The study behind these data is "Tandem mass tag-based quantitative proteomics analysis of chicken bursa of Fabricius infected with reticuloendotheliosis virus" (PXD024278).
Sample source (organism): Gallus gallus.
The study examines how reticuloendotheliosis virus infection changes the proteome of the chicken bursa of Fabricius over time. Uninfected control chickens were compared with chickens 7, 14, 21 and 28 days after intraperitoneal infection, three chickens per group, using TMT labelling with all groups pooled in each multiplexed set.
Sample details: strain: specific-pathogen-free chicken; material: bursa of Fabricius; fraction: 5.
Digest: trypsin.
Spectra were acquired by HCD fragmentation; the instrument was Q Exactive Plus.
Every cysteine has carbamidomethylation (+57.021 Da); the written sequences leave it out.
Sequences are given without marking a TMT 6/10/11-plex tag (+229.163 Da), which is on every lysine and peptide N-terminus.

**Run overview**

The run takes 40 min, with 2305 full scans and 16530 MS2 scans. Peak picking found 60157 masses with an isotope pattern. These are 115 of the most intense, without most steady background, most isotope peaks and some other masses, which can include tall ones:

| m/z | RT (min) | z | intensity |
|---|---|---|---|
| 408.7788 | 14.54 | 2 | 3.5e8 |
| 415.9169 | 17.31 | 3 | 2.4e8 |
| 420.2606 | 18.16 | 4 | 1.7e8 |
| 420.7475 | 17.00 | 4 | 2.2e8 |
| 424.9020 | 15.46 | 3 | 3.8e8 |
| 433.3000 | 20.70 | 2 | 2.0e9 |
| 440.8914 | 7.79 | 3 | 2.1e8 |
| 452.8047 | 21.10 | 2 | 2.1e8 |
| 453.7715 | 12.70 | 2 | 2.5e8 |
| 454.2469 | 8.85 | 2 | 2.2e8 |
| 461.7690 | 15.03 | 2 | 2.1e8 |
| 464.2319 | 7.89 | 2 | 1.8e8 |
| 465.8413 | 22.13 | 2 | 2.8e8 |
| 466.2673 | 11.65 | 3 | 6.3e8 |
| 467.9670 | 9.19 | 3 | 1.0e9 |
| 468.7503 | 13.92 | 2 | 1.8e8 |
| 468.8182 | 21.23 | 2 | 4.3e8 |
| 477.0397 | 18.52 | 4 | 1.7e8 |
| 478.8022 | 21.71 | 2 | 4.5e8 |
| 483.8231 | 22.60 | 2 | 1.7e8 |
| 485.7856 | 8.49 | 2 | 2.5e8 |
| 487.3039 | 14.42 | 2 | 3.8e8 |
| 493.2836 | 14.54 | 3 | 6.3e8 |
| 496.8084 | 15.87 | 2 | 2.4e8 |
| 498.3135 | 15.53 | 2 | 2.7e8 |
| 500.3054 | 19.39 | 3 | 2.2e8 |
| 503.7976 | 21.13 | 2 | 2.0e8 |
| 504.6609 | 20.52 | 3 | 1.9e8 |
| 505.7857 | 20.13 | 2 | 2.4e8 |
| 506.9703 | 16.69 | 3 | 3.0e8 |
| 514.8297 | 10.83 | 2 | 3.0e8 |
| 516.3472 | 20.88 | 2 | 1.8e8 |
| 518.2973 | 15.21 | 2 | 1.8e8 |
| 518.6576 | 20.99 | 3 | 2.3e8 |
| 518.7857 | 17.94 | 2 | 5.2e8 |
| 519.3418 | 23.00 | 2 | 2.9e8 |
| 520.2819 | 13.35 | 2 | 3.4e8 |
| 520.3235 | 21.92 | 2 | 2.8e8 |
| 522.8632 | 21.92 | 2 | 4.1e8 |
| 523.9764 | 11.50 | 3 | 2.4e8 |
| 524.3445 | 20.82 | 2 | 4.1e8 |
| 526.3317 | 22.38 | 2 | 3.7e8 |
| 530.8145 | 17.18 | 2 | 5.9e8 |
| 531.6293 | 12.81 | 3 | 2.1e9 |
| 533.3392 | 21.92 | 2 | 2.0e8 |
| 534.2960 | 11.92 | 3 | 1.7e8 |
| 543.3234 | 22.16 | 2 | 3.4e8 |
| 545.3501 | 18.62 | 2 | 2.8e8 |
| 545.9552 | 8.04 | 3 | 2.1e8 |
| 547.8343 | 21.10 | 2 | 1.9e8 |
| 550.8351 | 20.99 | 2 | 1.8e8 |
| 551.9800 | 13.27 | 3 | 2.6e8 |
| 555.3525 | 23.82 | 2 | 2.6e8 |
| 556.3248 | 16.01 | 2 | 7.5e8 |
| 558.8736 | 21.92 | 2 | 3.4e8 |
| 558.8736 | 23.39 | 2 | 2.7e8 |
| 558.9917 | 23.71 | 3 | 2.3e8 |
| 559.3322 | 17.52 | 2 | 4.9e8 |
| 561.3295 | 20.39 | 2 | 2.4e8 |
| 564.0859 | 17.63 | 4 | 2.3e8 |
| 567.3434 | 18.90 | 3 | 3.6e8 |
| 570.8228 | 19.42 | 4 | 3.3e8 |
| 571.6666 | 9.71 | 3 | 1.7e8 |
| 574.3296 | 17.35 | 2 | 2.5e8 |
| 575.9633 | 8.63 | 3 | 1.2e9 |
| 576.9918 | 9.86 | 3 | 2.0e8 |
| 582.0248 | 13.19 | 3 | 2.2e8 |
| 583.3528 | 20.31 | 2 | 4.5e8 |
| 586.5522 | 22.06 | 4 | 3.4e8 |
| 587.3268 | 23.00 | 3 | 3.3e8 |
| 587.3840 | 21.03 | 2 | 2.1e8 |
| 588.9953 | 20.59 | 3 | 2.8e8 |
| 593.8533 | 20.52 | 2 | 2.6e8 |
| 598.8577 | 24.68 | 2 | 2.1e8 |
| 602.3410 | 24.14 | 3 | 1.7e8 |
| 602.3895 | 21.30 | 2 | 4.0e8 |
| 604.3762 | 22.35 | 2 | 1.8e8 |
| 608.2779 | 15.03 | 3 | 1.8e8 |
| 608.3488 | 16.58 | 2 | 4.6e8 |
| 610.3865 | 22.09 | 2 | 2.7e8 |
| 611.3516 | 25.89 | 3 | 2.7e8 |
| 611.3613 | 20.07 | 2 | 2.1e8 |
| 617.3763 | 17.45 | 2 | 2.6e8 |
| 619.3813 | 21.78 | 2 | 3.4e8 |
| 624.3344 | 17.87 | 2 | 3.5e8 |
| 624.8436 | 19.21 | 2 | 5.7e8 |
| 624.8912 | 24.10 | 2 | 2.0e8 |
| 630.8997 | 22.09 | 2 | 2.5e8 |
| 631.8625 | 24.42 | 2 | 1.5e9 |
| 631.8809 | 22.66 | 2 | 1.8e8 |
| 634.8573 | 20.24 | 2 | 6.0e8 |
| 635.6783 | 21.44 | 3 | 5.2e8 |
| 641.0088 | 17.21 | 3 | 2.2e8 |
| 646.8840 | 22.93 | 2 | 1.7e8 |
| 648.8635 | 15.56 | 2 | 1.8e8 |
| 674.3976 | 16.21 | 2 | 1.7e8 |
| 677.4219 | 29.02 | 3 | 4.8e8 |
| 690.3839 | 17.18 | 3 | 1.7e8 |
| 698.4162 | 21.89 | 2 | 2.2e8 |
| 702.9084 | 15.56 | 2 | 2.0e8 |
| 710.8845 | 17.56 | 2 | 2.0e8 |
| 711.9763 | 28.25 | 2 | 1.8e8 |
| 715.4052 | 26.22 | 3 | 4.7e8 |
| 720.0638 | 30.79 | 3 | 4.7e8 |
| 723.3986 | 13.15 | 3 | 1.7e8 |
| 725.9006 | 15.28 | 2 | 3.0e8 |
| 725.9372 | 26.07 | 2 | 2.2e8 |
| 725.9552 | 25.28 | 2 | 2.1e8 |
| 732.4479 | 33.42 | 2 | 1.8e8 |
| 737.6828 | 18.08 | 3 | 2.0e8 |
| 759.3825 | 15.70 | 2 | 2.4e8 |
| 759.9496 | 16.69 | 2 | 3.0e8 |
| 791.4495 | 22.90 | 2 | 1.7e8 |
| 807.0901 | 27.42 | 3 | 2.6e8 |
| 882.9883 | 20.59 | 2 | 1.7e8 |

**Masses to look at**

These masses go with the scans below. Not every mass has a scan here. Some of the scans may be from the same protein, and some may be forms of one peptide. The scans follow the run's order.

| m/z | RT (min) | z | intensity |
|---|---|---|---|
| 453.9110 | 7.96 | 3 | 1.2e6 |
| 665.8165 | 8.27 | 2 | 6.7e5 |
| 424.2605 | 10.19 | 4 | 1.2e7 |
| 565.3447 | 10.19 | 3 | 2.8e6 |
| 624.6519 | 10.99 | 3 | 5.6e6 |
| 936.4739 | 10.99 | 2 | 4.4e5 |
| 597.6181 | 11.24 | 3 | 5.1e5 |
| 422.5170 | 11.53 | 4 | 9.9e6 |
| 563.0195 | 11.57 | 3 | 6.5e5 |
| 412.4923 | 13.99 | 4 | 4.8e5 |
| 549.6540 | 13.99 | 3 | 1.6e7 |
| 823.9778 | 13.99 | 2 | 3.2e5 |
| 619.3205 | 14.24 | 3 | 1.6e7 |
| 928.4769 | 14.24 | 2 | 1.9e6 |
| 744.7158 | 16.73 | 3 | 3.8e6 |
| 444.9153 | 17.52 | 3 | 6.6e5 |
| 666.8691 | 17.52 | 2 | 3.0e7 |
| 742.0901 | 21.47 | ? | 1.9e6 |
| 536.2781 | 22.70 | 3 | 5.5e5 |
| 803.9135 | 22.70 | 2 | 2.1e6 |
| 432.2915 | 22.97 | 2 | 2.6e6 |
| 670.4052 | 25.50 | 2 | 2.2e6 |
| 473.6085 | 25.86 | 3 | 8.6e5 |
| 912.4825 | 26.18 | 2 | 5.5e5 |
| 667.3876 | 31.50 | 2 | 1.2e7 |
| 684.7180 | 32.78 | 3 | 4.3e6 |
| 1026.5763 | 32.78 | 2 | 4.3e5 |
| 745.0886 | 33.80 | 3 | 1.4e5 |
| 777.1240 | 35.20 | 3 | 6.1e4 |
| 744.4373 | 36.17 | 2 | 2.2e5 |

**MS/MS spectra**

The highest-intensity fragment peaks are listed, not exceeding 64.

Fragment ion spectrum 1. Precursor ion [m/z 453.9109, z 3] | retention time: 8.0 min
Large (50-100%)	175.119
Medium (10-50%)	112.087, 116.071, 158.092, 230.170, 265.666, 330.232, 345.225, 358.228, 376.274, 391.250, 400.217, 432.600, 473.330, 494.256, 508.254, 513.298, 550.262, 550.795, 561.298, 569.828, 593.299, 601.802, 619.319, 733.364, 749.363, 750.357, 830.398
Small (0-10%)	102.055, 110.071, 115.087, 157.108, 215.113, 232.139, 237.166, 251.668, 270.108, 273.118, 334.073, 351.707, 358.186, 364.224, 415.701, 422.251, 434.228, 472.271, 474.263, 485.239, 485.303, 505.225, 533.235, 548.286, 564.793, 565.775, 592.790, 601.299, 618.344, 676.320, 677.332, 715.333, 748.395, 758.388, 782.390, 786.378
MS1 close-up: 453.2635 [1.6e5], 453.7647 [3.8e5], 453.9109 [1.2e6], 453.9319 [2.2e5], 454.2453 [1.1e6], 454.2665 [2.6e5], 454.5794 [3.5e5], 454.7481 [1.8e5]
Peaks accounted for:
imm E	102.055
imm R-NH3	112.087
y(1)-H2O	157.108
y(1)-NH3	158.092
y(1)	175.119
y(2)-NH3	215.113
intact tag	230.170
y(2)	232.139
b(3)(2+)	265.666
int. PGD	270.108
y(3)	345.225
b(6)(2+)	400.217
y(8)(2+)	415.701
y(4)	474.263
y(9)-NH3(2+)	485.239
b(8)(2+)	508.254
b(3)-NH3	513.298
y(5)	561.298
b(9)(2+)	564.793
b(10)(2+)	593.299
y(6)	676.320
y(7)-H2O	715.333
b(6)-NH3	782.390
y(8)	830.398
ID: GSRPGDSELGR
Confidence: 99%

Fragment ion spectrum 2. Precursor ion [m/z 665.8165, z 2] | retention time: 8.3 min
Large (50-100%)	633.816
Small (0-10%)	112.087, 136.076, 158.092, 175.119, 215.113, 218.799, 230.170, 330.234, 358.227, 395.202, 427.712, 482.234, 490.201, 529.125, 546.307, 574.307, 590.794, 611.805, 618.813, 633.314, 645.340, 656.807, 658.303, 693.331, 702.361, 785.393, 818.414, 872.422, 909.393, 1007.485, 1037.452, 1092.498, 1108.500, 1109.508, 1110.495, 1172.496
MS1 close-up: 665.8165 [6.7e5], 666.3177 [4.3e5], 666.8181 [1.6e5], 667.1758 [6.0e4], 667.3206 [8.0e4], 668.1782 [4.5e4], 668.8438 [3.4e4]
Peaks accounted for: none
ID: no peptide assigned

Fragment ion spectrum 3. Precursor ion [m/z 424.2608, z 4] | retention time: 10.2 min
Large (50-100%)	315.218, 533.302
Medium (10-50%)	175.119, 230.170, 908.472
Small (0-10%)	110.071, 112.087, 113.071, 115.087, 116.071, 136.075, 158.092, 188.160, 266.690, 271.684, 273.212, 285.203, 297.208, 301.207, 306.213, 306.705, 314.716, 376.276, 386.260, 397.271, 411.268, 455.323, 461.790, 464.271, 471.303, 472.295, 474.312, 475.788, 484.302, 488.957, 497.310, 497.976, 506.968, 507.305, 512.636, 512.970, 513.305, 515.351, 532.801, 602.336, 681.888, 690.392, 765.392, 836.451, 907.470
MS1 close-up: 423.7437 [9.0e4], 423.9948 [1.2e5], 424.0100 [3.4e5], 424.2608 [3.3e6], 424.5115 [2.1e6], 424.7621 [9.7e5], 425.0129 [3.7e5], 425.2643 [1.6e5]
Peaks accounted for:
imm R-NH3	112.087
imm Y	136.075
y(1)-NH3	158.092
y(1)	175.119
intact tag	230.170
y(2)(2+)	266.690
a(1)	273.212
b(1)	301.207
y(3)-NH3(2+)	306.705
y(3)(2+)	315.218
b(3)(2+)	411.268
b(2)	464.271
b(4)(2+)	475.788
b(7)(3+)	507.305
y(2)-NH3	515.351
b(5)(2+)	533.302
int. KED	602.336
int. YKED	765.392
ID: AYKEDPKR
Confidence: 99%

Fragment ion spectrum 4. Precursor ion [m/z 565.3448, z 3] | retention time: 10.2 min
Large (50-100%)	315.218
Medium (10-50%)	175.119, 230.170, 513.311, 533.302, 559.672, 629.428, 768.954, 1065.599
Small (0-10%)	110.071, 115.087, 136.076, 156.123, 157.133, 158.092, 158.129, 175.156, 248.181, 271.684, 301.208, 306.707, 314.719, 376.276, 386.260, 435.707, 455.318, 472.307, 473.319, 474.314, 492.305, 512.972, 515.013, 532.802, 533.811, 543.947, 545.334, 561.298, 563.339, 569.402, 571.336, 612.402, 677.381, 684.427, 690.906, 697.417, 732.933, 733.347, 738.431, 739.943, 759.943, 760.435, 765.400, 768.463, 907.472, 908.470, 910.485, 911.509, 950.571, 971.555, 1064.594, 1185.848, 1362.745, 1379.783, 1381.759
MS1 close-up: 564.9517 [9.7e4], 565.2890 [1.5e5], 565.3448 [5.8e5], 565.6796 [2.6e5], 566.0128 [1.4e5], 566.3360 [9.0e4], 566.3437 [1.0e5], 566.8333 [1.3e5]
The same neutral mass as scan 3, in a different charge state and at about the same time. Recurring here: scan 3's b(1), b(5)(2+), y(1) and y(3)(2+).
Peaks accounted for:
imm Y	136.076
y(1)-NH3	158.092
y(1)	175.119
intact tag	230.170
b(1)	301.208
y(3)-NH3(2+)	306.707
y(3)(2+)	315.218
int. PK	455.318
b(5)(2+)	533.302
prec-NH3(3+)	559.672
y(3)-NH3	612.402
y(3)	629.428
y(7)(2+)	697.417
int. YKED	765.400
b(4)	950.571
b(5)	1065.599
ID: AYKEDPKR
Confidence: 80%
Probably co-isolated: YVANM[Oxidation]HGDETVGR/3 at m/z 565.28, with b(2) 492.305, y(5) 561.298, b(3) 563.339, b(4) 677.381, y(7) 733.347

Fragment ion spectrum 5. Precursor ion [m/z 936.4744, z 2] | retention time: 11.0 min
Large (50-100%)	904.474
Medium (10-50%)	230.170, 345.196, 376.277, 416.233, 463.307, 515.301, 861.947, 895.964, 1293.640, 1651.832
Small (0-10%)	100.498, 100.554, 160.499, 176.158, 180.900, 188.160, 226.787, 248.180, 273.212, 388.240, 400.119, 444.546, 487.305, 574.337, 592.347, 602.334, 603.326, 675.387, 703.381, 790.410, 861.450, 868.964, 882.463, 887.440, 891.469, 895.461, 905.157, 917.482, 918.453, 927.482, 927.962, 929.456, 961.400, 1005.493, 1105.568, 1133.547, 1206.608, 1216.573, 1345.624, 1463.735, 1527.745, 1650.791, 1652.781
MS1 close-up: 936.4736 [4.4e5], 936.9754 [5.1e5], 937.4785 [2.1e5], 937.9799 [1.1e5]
Peaks accounted for:
intact tag	230.170
b(1)	345.196
y(1)	376.277
a(2)	388.240
b(2)	416.233
y(2)	463.307
a(3)	487.305
b(3)	515.301
y(3)-H2O	574.337
y(3)	592.347
b(4)	602.334
a(5)	675.387
b(5)	703.381
b(6)	790.410
b(7)	891.469
prec-CH4SO(2+)	904.474
y(6)-CH4SO	917.482
prec-NH3(2+)	927.962
b(8)	1005.493
a(9)	1105.568
b(9)	1133.547
y(9)-CH4SO	1206.608
y(10)-CH4SO	1293.640
y(12)	1527.745
ID: DAVSTSTNQM[Oxidation]ESK
Confidence: 99%

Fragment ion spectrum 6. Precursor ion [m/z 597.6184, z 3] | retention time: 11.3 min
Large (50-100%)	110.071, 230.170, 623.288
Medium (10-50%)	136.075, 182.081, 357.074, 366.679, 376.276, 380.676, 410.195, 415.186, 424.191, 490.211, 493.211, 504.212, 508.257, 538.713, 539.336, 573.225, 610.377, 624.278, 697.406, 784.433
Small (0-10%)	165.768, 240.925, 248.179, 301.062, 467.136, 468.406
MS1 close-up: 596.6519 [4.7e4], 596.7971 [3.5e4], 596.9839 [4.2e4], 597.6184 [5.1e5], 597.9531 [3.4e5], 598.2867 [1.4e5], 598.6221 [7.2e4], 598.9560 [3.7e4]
Peaks accounted for:
imm H	110.071
imm Y	136.075
intact tag	230.170
y(1)	376.276
b(4)(2+)	380.676
b(5)-H2O(2+)	415.186
b(5)(2+)	424.191
b(6)(2+)	504.212
b(2)	508.257
b(7)-H2O(2+)	538.713
y(2)	539.336
y(3)	610.377
b(3)	623.288
y(4)	697.406
y(5)	784.433
ID: YDDHSCSSAYK
Confidence: 99%

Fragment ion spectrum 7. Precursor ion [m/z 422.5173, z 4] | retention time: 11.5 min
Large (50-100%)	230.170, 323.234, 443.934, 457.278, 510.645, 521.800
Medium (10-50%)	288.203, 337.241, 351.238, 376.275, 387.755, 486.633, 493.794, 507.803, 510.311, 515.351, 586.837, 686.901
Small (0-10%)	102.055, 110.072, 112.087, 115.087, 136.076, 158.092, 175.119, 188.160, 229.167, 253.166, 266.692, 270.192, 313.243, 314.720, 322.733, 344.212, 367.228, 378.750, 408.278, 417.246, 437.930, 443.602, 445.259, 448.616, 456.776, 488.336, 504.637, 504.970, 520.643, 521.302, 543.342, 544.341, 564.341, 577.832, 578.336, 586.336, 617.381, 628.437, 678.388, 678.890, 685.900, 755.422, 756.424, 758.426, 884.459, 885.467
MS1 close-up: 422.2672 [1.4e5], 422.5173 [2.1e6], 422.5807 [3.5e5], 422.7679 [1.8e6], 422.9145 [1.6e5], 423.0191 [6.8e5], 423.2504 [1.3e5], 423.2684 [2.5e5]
Peaks accounted for:
imm E	102.055
imm R-NH3	112.087
intact tag	230.170
y(2)(2+)	266.692
int. IR	270.192
y(3)-NH3(2+)	314.720
y(3)(2+)	323.234
b(1)	344.212
b(2)(2+)	351.238
y(1)	376.275
y(4)-H2O(2+)	378.750
y(4)(2+)	387.755
b(7)(3+)	437.930
y(7)(3+)	448.616
b(4)(2+)	457.278
y(6)(2+)	493.794
y(2)-NH3	515.351
b(5)(2+)	521.800
b(6)(2+)	578.336
y(3)-NH3	628.437
ID: NKPDEIRK
Confidence: 99%

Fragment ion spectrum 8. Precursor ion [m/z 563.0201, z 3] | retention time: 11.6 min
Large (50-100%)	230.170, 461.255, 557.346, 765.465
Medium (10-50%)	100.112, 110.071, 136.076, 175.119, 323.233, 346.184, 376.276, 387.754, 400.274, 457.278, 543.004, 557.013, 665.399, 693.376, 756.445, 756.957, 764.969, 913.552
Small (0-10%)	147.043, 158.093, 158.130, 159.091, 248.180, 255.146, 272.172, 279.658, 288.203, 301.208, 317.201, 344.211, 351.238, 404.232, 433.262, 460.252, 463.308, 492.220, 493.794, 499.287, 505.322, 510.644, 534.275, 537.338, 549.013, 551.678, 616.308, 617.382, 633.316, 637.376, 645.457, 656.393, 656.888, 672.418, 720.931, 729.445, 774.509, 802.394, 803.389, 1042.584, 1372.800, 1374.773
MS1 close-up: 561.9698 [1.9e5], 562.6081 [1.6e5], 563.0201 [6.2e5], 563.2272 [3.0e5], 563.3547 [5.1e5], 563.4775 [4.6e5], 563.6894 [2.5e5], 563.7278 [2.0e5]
The same neutral mass as scan 7, in a different charge state and at about the same time. The peaks in common include scan 7's b(1), b(2)(2+), b(4)(2+), y(1), y(3)(2+), y(4)(2+) and y(6)(2+).
Peaks accounted for:
intact tag	230.170
y(3)(2+)	323.233
b(1)	344.211
b(2)(2+)	351.238
y(1)	376.276
y(4)(2+)	387.754
b(4)(2+)	457.278
y(6)(2+)	493.794
prec-H2O(3+)	557.013
prec-NH3(3+)	557.346
y(3)	645.457
b(7)(2+)	656.393
y(7)(2+)	672.418
y(4)	774.509
b(4)	913.552
b(5)	1042.584
ID: NKPDEIRK
Confidence: 95%

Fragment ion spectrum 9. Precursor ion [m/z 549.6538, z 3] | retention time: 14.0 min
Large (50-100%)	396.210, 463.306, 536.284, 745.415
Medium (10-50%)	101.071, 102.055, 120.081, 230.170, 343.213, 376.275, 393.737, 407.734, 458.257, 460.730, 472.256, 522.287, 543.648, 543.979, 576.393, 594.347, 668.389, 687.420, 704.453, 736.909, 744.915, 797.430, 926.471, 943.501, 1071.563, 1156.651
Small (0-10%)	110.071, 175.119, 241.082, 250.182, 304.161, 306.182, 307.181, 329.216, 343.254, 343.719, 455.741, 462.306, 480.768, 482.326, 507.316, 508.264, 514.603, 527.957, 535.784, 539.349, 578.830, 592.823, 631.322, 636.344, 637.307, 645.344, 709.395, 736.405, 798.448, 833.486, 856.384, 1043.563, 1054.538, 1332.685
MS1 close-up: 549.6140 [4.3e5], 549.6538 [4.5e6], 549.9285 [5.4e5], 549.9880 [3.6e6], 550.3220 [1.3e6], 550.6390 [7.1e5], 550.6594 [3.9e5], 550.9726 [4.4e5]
Peaks accounted for:
imm Q	101.071
imm E	102.055
intact tag	230.170
b(2)(2+)	250.182
b(4)(2+)	343.213
b(1)	343.254
y(4)-H2O(2+)	343.719
y(1)	376.275
b(5)(2+)	407.734
y(2)	463.306
b(6)(2+)	472.256
b(2)-NH3	482.326
b(7)(2+)	536.284
b(3)-NH3	539.349
prec-H2O(3+)	543.648
prec-NH3(3+)	543.979
y(3)	576.393
b(8)(2+)	592.823
b(9)(2+)	636.344
b(4)-NH3	668.389
y(4)-NH3	687.420
y(4)	704.453
b(5)-NH3	797.430
y(5)	833.486
b(6)-NH3	926.471
b(6)	943.501
a(7)	1043.563
b(7)-NH3	1054.538
b(7)	1071.563
ID: LRGEEEQISK
Confidence: 99%

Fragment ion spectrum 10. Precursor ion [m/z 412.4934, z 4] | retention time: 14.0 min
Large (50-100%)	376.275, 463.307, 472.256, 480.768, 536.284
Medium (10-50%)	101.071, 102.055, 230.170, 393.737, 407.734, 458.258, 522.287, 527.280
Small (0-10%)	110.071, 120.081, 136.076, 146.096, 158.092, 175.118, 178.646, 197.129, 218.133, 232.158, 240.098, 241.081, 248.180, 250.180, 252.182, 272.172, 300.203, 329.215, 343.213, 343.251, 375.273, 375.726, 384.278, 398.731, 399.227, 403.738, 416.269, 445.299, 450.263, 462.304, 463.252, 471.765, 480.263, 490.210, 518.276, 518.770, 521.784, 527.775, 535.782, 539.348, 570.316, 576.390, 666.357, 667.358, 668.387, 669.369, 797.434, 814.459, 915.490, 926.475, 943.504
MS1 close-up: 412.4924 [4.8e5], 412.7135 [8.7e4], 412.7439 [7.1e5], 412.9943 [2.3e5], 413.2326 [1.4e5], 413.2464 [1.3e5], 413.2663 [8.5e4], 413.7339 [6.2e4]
Same neutral mass as scan 9, in a different charge state and at about the same time. The peaks in common include scan 9's b(4)(2+), b(5)(2+), b(6), b(6)(2+), b(7)(2+), y(1), y(2) and y(3).
Peaks accounted for:
imm Q	101.071
imm E	102.055
intact tag	230.170
y(2)(2+)	232.158
b(2)(2+)	250.180
b(4)(2+)	343.213
b(1)	343.251
y(1)	376.275
b(5)-H2O(2+)	398.731
b(5)(2+)	407.734
y(2)-H2O	445.299
b(6)-H2O(2+)	463.252
y(2)	463.307
b(6)(2+)	472.256
b(7)-H2O(2+)	527.280
b(7)-NH3(2+)	527.775
b(7)(2+)	536.284
b(3)-NH3	539.348
y(3)	576.390
b(4)-NH3	668.387
b(5)-NH3	797.434
b(5)	814.459
b(6)-NH3	926.475
b(6)	943.504
ID: LRGEEEQISK
Confidence: 99%

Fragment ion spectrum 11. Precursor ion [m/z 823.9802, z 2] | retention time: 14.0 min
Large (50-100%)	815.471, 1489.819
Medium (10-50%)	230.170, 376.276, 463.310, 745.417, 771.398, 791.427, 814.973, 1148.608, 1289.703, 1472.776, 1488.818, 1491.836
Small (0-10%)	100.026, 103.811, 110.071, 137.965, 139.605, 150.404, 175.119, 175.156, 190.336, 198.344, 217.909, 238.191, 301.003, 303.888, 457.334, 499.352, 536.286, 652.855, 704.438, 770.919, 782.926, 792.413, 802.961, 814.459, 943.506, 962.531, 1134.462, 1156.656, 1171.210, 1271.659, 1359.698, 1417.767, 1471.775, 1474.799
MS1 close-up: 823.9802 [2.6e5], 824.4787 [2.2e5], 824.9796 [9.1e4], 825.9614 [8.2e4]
Same neutral mass as scan 10, at another charge and at about the same time. Shared peaks include scan 10's b(5), b(6), b(7)(2+), y(1) and y(2).
Peaks accounted for:
intact tag	230.170
y(1)	376.276
y(2)	463.310
b(2)	499.352
b(7)(2+)	536.286
y(9)(2+)	652.855
y(4)	704.438
b(5)	814.459
prec-H2O(2+)	814.973
prec-NH3(2+)	815.471
b(6)	943.506
y(6)	962.531
y(8)	1148.608
b(9)	1271.659
ID: LRGEEEQISK
Confidence: 99%

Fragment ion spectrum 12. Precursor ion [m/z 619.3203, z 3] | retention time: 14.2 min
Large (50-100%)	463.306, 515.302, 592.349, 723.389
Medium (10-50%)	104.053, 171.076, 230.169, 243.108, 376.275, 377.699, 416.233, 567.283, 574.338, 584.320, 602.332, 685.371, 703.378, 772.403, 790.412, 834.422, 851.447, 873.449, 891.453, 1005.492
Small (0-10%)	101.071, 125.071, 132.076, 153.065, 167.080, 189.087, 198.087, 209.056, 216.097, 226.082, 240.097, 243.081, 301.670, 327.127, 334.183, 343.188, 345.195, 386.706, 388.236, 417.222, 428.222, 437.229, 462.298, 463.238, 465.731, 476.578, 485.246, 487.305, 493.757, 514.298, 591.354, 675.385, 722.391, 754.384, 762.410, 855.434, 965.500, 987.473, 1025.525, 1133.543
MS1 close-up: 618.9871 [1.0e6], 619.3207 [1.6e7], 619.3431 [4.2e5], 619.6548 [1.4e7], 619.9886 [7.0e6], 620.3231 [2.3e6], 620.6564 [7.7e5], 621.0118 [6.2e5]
Against scan 5, this peptide measures about 16.00 Da lighter. The peaks in common include scan 5's b(4), b(5), b(6), b(7), b(8), y(1), y(2) and y(3).
Peaks accounted for:
imm Q	101.071
imm M	104.053
int. ST-H2O	171.076
int. ST	189.087
int. TN-H2O	198.087
int. TN	216.097
intact tag	230.169
int. NQ	243.108
b(1)	345.195
y(1)	376.275
a(2)	388.236
b(2)	416.233
y(5)-H2O(2+)	417.222
y(2)	463.306
a(3)	487.305
b(3)	515.302
y(3)-H2O	574.338
b(4)-H2O	584.320
y(3)	592.349
b(4)	602.332
a(5)	675.385
b(5)-H2O	685.371
b(5)	703.378
y(4)	723.389
b(6)-H2O	772.403
b(6)	790.412
y(5)-NH3	834.422
y(5)	851.447
b(7)-H2O	873.449
b(7)	891.453
y(6)	965.500
b(8)	1005.492
ID: DAVSTSTNQMESK
Confidence: 99%

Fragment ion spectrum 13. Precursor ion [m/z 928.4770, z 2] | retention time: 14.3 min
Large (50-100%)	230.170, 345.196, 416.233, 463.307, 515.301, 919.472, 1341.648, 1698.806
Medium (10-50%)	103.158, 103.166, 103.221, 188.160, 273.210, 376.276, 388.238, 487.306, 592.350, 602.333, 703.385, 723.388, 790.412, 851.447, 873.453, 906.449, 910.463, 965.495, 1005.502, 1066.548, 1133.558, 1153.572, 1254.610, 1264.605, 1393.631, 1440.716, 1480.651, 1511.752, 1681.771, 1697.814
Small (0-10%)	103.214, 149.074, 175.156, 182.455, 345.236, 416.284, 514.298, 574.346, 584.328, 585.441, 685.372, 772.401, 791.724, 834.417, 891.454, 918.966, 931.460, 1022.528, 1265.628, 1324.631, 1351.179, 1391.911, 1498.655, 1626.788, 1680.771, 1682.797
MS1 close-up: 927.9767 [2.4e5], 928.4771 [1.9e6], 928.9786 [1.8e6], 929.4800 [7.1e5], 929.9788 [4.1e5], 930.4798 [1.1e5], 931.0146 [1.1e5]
The same neutral mass as scan 12, in a different charge state and at about the same time. The peaks in common include scan 12's b(7), b(8), y(1), y(2), y(3), y(4), y(5) and y(6).
Peaks accounted for:
intact tag	230.170
b(1)	345.196
y(1)	376.276
a(2)	388.238
b(2)	416.233
y(2)	463.307
a(3)	487.306
b(3)	515.301
b(4)-H2O	584.328
y(3)	592.350
b(4)	602.333
b(5)-H2O	685.372
b(5)	703.385
y(4)	723.388
b(6)-H2O	772.401
b(6)	790.412
y(5)-NH3	834.417
y(5)	851.447
b(7)-H2O	873.453
b(7)	891.454
prec-H2O(2+)	919.472
y(6)	965.495
b(8)	1005.502
y(7)	1066.548
b(9)	1133.558
y(8)	1153.572
y(9)	1254.610
b(10)	1264.605
y(10)-NH3	1324.631
y(10)	1341.648
b(11)	1393.631
y(11)	1440.716
y(12)	1511.752
ID: DAVSTSTNQMESK
Confidence: 99%

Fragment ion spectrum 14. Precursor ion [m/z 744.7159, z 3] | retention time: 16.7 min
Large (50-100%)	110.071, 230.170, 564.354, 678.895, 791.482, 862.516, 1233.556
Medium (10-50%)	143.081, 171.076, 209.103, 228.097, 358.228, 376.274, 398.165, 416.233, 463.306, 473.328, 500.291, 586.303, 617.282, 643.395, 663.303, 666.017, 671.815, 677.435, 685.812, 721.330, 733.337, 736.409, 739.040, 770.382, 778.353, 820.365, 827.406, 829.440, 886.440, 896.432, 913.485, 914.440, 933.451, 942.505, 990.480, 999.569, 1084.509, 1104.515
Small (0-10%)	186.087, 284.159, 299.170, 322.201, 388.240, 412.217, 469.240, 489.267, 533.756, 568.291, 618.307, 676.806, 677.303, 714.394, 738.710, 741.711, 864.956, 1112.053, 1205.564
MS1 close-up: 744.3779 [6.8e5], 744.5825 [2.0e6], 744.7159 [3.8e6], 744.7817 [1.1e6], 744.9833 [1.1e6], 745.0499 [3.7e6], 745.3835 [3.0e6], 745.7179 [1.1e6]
Peaks accounted for:
imm H	110.071
int. AN	186.087
int. HA	209.103
intact tag	230.170
int. ANL	299.170
b(1)	358.228
y(1)	376.274
y(2)	463.306
b(2)	489.267
y(7)(2+)	500.291
y(3)	564.354
b(3)	618.307
b(10)-H2O(2+)	676.806
b(10)-NH3(2+)	677.303
y(4)	677.435
b(10)(2+)	685.812
b(11)(2+)	721.330
b(4)	733.337
prec-H2O(3+)	738.710
prec-NH3(3+)	739.040
b(12)(2+)	778.353
y(5)	791.482
b(5)	820.365
y(6)	862.516
b(6)	933.451
b(7)	990.480
y(7)	999.569
b(8)	1104.515
a(9)	1205.564
b(9)	1233.556
ID: QMEDSLGNEHANLTSK
Confidence: 99%

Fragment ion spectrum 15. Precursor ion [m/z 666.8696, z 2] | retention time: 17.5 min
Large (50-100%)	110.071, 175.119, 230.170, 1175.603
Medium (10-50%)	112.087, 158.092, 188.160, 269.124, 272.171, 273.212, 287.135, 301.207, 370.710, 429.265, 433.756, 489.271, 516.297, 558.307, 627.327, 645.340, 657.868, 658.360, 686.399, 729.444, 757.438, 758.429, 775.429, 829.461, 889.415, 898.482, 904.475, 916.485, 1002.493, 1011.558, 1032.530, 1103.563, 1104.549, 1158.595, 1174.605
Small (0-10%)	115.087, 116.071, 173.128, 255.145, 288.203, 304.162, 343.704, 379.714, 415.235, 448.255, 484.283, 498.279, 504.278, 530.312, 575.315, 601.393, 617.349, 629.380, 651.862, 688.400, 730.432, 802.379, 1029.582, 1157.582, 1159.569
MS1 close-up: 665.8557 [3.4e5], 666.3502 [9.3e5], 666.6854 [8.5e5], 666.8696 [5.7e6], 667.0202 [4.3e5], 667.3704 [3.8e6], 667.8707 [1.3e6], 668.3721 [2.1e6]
Peaks accounted for:
imm R-NH3	112.087
y(1)-NH3	158.092
y(1)	175.119
intact tag	230.170
a(1)	273.212
y(2)-NH3	287.135
b(1)	301.207
y(2)	304.162
b(2)	429.265
y(4)	504.278
a(3)	530.312
b(3)	558.307
y(5)	575.315
a(4)	617.349
b(4)-H2O	627.327
b(4)	645.340
prec-H2O(2+)	657.868
prec-NH3(2+)	658.360
y(6)	688.400
a(5)	730.432
b(5)	758.429
y(7)	775.429
b(6)	829.461
b(7)-H2O	898.482
y(8)	904.475
b(7)	916.485
b(8)-H2O	1011.558
b(8)	1029.582
y(9)	1032.530
ID: AQESLASLER
Confidence: 99%

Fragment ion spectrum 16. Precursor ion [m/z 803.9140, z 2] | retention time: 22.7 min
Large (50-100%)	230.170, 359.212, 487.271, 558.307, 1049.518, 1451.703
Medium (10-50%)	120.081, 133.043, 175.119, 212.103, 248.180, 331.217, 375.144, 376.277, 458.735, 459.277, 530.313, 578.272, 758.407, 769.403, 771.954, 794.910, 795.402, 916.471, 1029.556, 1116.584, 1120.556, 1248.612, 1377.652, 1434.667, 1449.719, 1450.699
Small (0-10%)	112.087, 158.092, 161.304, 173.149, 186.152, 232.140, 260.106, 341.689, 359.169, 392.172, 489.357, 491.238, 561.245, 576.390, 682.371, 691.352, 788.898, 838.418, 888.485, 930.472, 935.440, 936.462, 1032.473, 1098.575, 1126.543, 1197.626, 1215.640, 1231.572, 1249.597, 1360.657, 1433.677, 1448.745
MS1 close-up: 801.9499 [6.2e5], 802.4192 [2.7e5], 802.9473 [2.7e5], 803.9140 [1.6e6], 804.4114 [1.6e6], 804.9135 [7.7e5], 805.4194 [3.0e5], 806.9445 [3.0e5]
Peaks accounted for:
imm R-NH3	112.087
imm F	120.081
imm C(cam)	133.043
y(1)-NH3	158.092
y(1)	175.119
int. PN	212.103
intact tag	230.170
y(2)	232.140
int. VC	260.106
a(1)	331.217
int. PNF	359.169
b(1)	359.212
y(3)-NH3	375.144
y(3)	392.172
a(2)	459.277
b(2)	487.271
y(4)	491.238
a(3)	530.313
b(3)	558.307
y(5)-NH3	561.245
y(5)	578.272
y(6)	691.352
b(5)	769.403
prec-H2O(2+)	794.910
prec-NH3(2+)	795.402
y(7)	838.418
b(6)	916.471
y(8)-NH3	935.440
b(7)	1029.556
y(9)	1049.518
b(8)-H2O	1098.575
b(8)	1116.584
y(10)	1120.556
y(11)	1248.612
ID: EQAPNFLSVCGR
Confidence: 99%

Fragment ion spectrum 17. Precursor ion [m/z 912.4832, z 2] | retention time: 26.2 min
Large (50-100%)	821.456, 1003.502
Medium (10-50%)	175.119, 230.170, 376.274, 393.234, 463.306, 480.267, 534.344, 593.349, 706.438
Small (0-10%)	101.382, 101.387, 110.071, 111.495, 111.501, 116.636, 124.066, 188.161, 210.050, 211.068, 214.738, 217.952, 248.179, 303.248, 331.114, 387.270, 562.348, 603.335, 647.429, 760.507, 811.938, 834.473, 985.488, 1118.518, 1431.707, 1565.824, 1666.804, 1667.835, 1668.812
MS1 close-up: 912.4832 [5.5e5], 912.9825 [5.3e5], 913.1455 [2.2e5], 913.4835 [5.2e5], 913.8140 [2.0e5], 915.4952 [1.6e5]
Peaks accounted for:
y(1)	175.119
intact tag	230.170
y(3)	387.270
b(1)	393.234
b(2)	480.267
b(3)	593.349
y(5)	603.335
b(4)	706.438
b(5)	821.456
y(9)-H2O	985.488
y(9)	1003.502
y(10)	1118.518
y(13)	1431.707
ID: YSLIDPSSESEVIR
Confidence: 99%

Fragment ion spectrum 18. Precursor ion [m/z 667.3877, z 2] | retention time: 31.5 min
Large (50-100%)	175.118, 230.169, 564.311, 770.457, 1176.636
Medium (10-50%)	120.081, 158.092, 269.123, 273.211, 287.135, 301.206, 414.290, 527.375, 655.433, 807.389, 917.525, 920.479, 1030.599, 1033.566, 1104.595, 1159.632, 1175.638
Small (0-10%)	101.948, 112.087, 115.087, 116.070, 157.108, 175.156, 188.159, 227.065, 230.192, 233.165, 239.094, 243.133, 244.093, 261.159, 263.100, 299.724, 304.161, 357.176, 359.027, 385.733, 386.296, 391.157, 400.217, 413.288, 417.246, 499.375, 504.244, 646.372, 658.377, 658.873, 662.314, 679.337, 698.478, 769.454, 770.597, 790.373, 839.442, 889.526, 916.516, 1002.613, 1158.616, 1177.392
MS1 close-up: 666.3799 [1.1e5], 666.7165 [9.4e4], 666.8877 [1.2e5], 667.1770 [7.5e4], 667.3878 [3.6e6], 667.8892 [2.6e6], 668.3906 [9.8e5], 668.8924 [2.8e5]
Peaks accounted for:
imm R-NH3	112.087
imm F	120.081
y(1)-H2O	157.108
y(1)-NH3	158.092
y(1)	175.118
intact tag	230.169
int. FL-CO	233.165
int. LE	243.133
int. QD	244.093
int. FL	261.159
int. DF	263.100
a(1)	273.211
y(2)-NH3	287.135
b(1)	301.206
y(2)	304.161
int. LQD	357.176
a(2)	386.296
int. QDF	391.157
y(3)-NH3	400.217
b(2)	414.290
y(3)	417.246
a(3)	499.375
int. LQDF	504.244
b(3)	527.375
y(4)	564.311
b(4)	655.433
prec-H2O(2+)	658.377
prec-NH3(2+)	658.873
y(5)-NH3	662.314
y(5)	679.337
b(5)	770.457
y(6)-NH3	790.373
y(6)	807.389
a(6)	889.526
b(6)	917.525
y(7)	920.479
a(7)	1002.613
b(7)	1030.599
y(8)	1033.566
ID: ALLQDFLER
Confidence: 99%

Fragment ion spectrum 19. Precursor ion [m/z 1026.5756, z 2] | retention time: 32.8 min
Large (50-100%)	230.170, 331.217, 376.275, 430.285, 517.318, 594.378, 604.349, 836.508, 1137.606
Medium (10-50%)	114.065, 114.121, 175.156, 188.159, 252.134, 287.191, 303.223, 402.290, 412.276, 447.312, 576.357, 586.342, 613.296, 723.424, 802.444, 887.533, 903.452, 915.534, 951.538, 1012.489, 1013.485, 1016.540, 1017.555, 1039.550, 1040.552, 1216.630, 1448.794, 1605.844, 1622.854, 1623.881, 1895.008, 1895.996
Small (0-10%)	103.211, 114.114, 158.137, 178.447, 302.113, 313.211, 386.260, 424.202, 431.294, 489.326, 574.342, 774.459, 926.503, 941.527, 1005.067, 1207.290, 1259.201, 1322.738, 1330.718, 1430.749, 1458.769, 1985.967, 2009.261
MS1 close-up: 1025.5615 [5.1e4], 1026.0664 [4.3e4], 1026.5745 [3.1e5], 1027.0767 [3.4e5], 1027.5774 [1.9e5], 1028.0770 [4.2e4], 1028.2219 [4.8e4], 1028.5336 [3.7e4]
Peaks accounted for:
intact tag	230.170
int. WD	302.113
a(1)	303.223
b(1)	331.217
y(1)	376.275
a(2)	402.290
b(2)-H2O	412.276
b(2)	430.285
y(2)	447.312
a(3)	489.326
b(3)	517.318
a(4)	576.357
b(4)-H2O	586.342
y(3)	594.378
b(4)	604.349
int. PTIWD	613.296
y(4)	723.424
a(6)	774.459
b(6)	802.444
y(5)	836.508
a(7)	887.533
b(7)	915.534
y(6)	951.538
prec-H2O(2+)	1017.555
y(7)	1137.606
b(9)	1216.630
y(10)	1448.794
b(11)	1458.769
b(12)	1605.844
y(12)	1622.854
ID: TVSSPTIWDLEFAK
Confidence: 99%

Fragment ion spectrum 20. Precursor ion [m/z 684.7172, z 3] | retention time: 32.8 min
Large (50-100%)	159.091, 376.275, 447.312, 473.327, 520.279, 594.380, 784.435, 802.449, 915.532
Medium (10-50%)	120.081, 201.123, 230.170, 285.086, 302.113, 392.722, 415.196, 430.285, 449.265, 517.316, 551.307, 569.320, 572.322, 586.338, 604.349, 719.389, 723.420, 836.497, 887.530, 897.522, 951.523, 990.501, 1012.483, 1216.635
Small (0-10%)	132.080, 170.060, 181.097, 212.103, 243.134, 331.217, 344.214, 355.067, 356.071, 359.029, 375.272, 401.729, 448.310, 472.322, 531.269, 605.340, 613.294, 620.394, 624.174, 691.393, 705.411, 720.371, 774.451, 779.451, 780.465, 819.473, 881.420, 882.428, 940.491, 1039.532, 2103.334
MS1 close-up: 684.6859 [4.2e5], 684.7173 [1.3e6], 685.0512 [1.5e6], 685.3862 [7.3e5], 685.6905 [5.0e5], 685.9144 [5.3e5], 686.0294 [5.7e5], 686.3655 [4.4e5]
The same neutral mass as scan 19, at another charge and at about the same time. The peaks in common include scan 19's b(7), b(9), y(1), y(2), y(3), y(4), y(5) and y(6).
Peaks accounted for:
imm F	120.081
imm W	159.091
intact tag	230.170
int. LE	243.134
int. WD	302.113
b(1)	331.217
y(1)	376.275
int. IWD	415.196
b(2)	430.285
y(2)	447.312
b(3)	517.316
b(4)-H2O	586.338
y(3)	594.380
b(4)	604.349
int. PTIWD	613.294
y(4)-H2O	705.411
y(4)	723.420
a(6)	774.451
b(6)-H2O	784.435
b(6)	802.449
y(5)-NH3	819.473
y(5)	836.497
b(7)-H2O	897.522
b(7)	915.532
y(6)	951.523
b(9)	1216.635
ID: TVSSPTIWDLEFAK
Confidence: 99%

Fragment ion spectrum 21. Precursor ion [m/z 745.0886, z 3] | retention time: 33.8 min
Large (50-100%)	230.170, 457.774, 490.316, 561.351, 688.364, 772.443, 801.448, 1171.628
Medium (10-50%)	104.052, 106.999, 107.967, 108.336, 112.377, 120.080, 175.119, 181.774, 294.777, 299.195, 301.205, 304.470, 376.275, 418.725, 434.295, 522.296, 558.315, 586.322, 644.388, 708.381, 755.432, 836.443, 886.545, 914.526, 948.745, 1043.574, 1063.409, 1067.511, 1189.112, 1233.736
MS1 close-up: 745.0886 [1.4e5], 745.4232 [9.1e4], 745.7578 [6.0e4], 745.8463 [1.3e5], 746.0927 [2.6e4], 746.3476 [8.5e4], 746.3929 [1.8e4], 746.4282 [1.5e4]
Peaks accounted for:
imm M	104.052
intact tag	230.170
y(1)	376.275
y(5)(2+)	418.725
y(2)	490.316
y(3)	561.351
y(4)-CH4SO	644.388
b(4)	688.364
y(4)	708.381
y(5)-CH4SO	772.443
b(5)	801.448
y(5)	836.443
b(6)	914.526
b(7)	1043.574
b(9)	1171.628
ID: TVEELLEAGLIQM[Oxidation]ANK
Confidence: 99%

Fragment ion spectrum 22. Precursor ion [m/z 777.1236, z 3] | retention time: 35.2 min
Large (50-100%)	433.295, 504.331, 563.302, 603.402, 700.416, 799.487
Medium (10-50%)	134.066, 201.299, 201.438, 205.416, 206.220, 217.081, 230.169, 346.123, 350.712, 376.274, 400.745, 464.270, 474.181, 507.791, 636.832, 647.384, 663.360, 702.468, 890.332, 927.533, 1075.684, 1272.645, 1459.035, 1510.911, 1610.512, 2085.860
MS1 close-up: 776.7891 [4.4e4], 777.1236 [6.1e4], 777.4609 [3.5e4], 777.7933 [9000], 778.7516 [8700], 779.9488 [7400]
Peaks accounted for:
int. SE	217.081
intact tag	230.169
int. SEE	346.123
y(1)	376.274
y(2)	433.295
int. QSEE	474.181
y(3)	504.331
y(4)	603.402
b(5)	700.416
y(5)	702.468
b(6)	799.487
b(7)	927.533
b(10)	1272.645
ID: QASLAVQSEELLQVVAGK with an M+1 precursor
Confidence: 99%

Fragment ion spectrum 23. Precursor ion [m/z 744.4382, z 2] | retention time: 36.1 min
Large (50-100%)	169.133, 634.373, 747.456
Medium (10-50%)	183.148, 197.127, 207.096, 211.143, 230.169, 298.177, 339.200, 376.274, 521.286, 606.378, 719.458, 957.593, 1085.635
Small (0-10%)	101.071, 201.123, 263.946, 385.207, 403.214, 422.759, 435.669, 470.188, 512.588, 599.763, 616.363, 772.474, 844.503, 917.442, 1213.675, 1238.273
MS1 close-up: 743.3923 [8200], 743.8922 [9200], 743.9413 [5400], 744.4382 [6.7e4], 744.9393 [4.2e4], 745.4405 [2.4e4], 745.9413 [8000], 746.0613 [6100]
Peaks accounted for:
imm Q	101.071
int. PV-CO	169.133
int. LP-CO	183.148
int. PV	197.127
int. SL	201.123
y(2)	207.096
int. LP	211.143
intact tag	230.169
int. PIQ	339.200
y(4)-H2O	385.207
y(4)	403.214
b(3)	521.286
a(4)	606.378
b(4)-H2O	616.363
b(4)	634.373
a(5)	719.458
b(5)	747.456
b(6)	844.503
b(7)	957.593
b(8)	1085.635
ID: FGSLLPIQPVTS
Confidence: 99%

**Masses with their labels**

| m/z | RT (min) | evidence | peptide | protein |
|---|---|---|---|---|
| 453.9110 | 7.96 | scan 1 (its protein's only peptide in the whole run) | GSRPGDSELGR | NOL4L (rests on one peptide) |
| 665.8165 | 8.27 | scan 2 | unassigned | - |
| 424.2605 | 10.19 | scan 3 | AYKEDPKR | VRK1 |
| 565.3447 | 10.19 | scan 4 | AYKEDPKR (uncertain) | VRK1, if the peptide is right |
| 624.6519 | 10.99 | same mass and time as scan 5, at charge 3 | DAVSTSTNQM[Oxidation]ESK | KTN1 |
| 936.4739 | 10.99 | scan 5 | DAVSTSTNQM[Oxidation]ESK | KTN1 |
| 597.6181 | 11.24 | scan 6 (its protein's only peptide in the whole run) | YDDHSCSSAYK | ZFAND2A (rests on one peptide) |
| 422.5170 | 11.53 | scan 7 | NKPDEIRK | VRK1 |
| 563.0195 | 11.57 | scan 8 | NKPDEIRK | VRK1 |
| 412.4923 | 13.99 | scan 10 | LRGEEEQISK | KTN1 |
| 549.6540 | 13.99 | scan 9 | LRGEEEQISK | KTN1 |
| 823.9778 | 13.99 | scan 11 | LRGEEEQISK | KTN1 |
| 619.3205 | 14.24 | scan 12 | DAVSTSTNQMESK | KTN1 |
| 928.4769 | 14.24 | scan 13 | DAVSTSTNQMESK | KTN1 |
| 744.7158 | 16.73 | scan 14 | QMEDSLGNEHANLTSK | KTN1 |
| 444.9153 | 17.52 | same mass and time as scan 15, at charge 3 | AQESLASLER | KTN1 |
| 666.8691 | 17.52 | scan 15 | AQESLASLER | KTN1 |
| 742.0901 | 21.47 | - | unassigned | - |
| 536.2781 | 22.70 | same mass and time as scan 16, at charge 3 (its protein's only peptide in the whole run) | EQAPNFLSVCGR | EF-hand domain-containing protein (A0A8V1AIF3) (rests on one peptide) |
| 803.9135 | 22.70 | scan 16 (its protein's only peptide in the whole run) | EQAPNFLSVCGR | EF-hand domain-containing protein (A0A8V1AIF3) (rests on one peptide) |
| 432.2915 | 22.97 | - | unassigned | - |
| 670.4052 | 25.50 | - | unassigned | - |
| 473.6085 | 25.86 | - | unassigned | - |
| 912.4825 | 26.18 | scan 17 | YSLIDPSSESEVIR | CLIP2 |
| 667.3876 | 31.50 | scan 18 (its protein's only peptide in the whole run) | ALLQDFLER | ZC3HC1 (rests on one peptide) |
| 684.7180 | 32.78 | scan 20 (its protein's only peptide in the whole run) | TVSSPTIWDLEFAK | MRPS31 (rests on one peptide) |
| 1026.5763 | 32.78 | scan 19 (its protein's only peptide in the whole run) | TVSSPTIWDLEFAK | MRPS31 (rests on one peptide) |
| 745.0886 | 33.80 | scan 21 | TVEELLEAGLIQM[Oxidation]ANK | KTN1 |
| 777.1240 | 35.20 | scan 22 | QASLAVQSEELLQVVAGK with an M+1 precursor | KTN1 |
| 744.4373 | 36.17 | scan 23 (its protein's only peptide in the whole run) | FGSLLPIQPVTS | PTPA (rests on one peptide) |

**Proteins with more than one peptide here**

- Scans 3, 7 and 8: 2 peptides of Serine/threonine-protein kinase VRK1 (VRK1, A0A8V0YTL9). These scans cover residues 249-256 and 331-338 of its 570 residues. Scan 4 may belong here too.
- Scans 5, 9, 10, 11, 12, 13, 14, 15, 21 and 22: 6 peptides of Kinectin (KTN1, Q90631). These scans cover residues 425-437, 612-627, 749-764, 941-950, 993-1010 and 1292-1301 of its 1364 residues.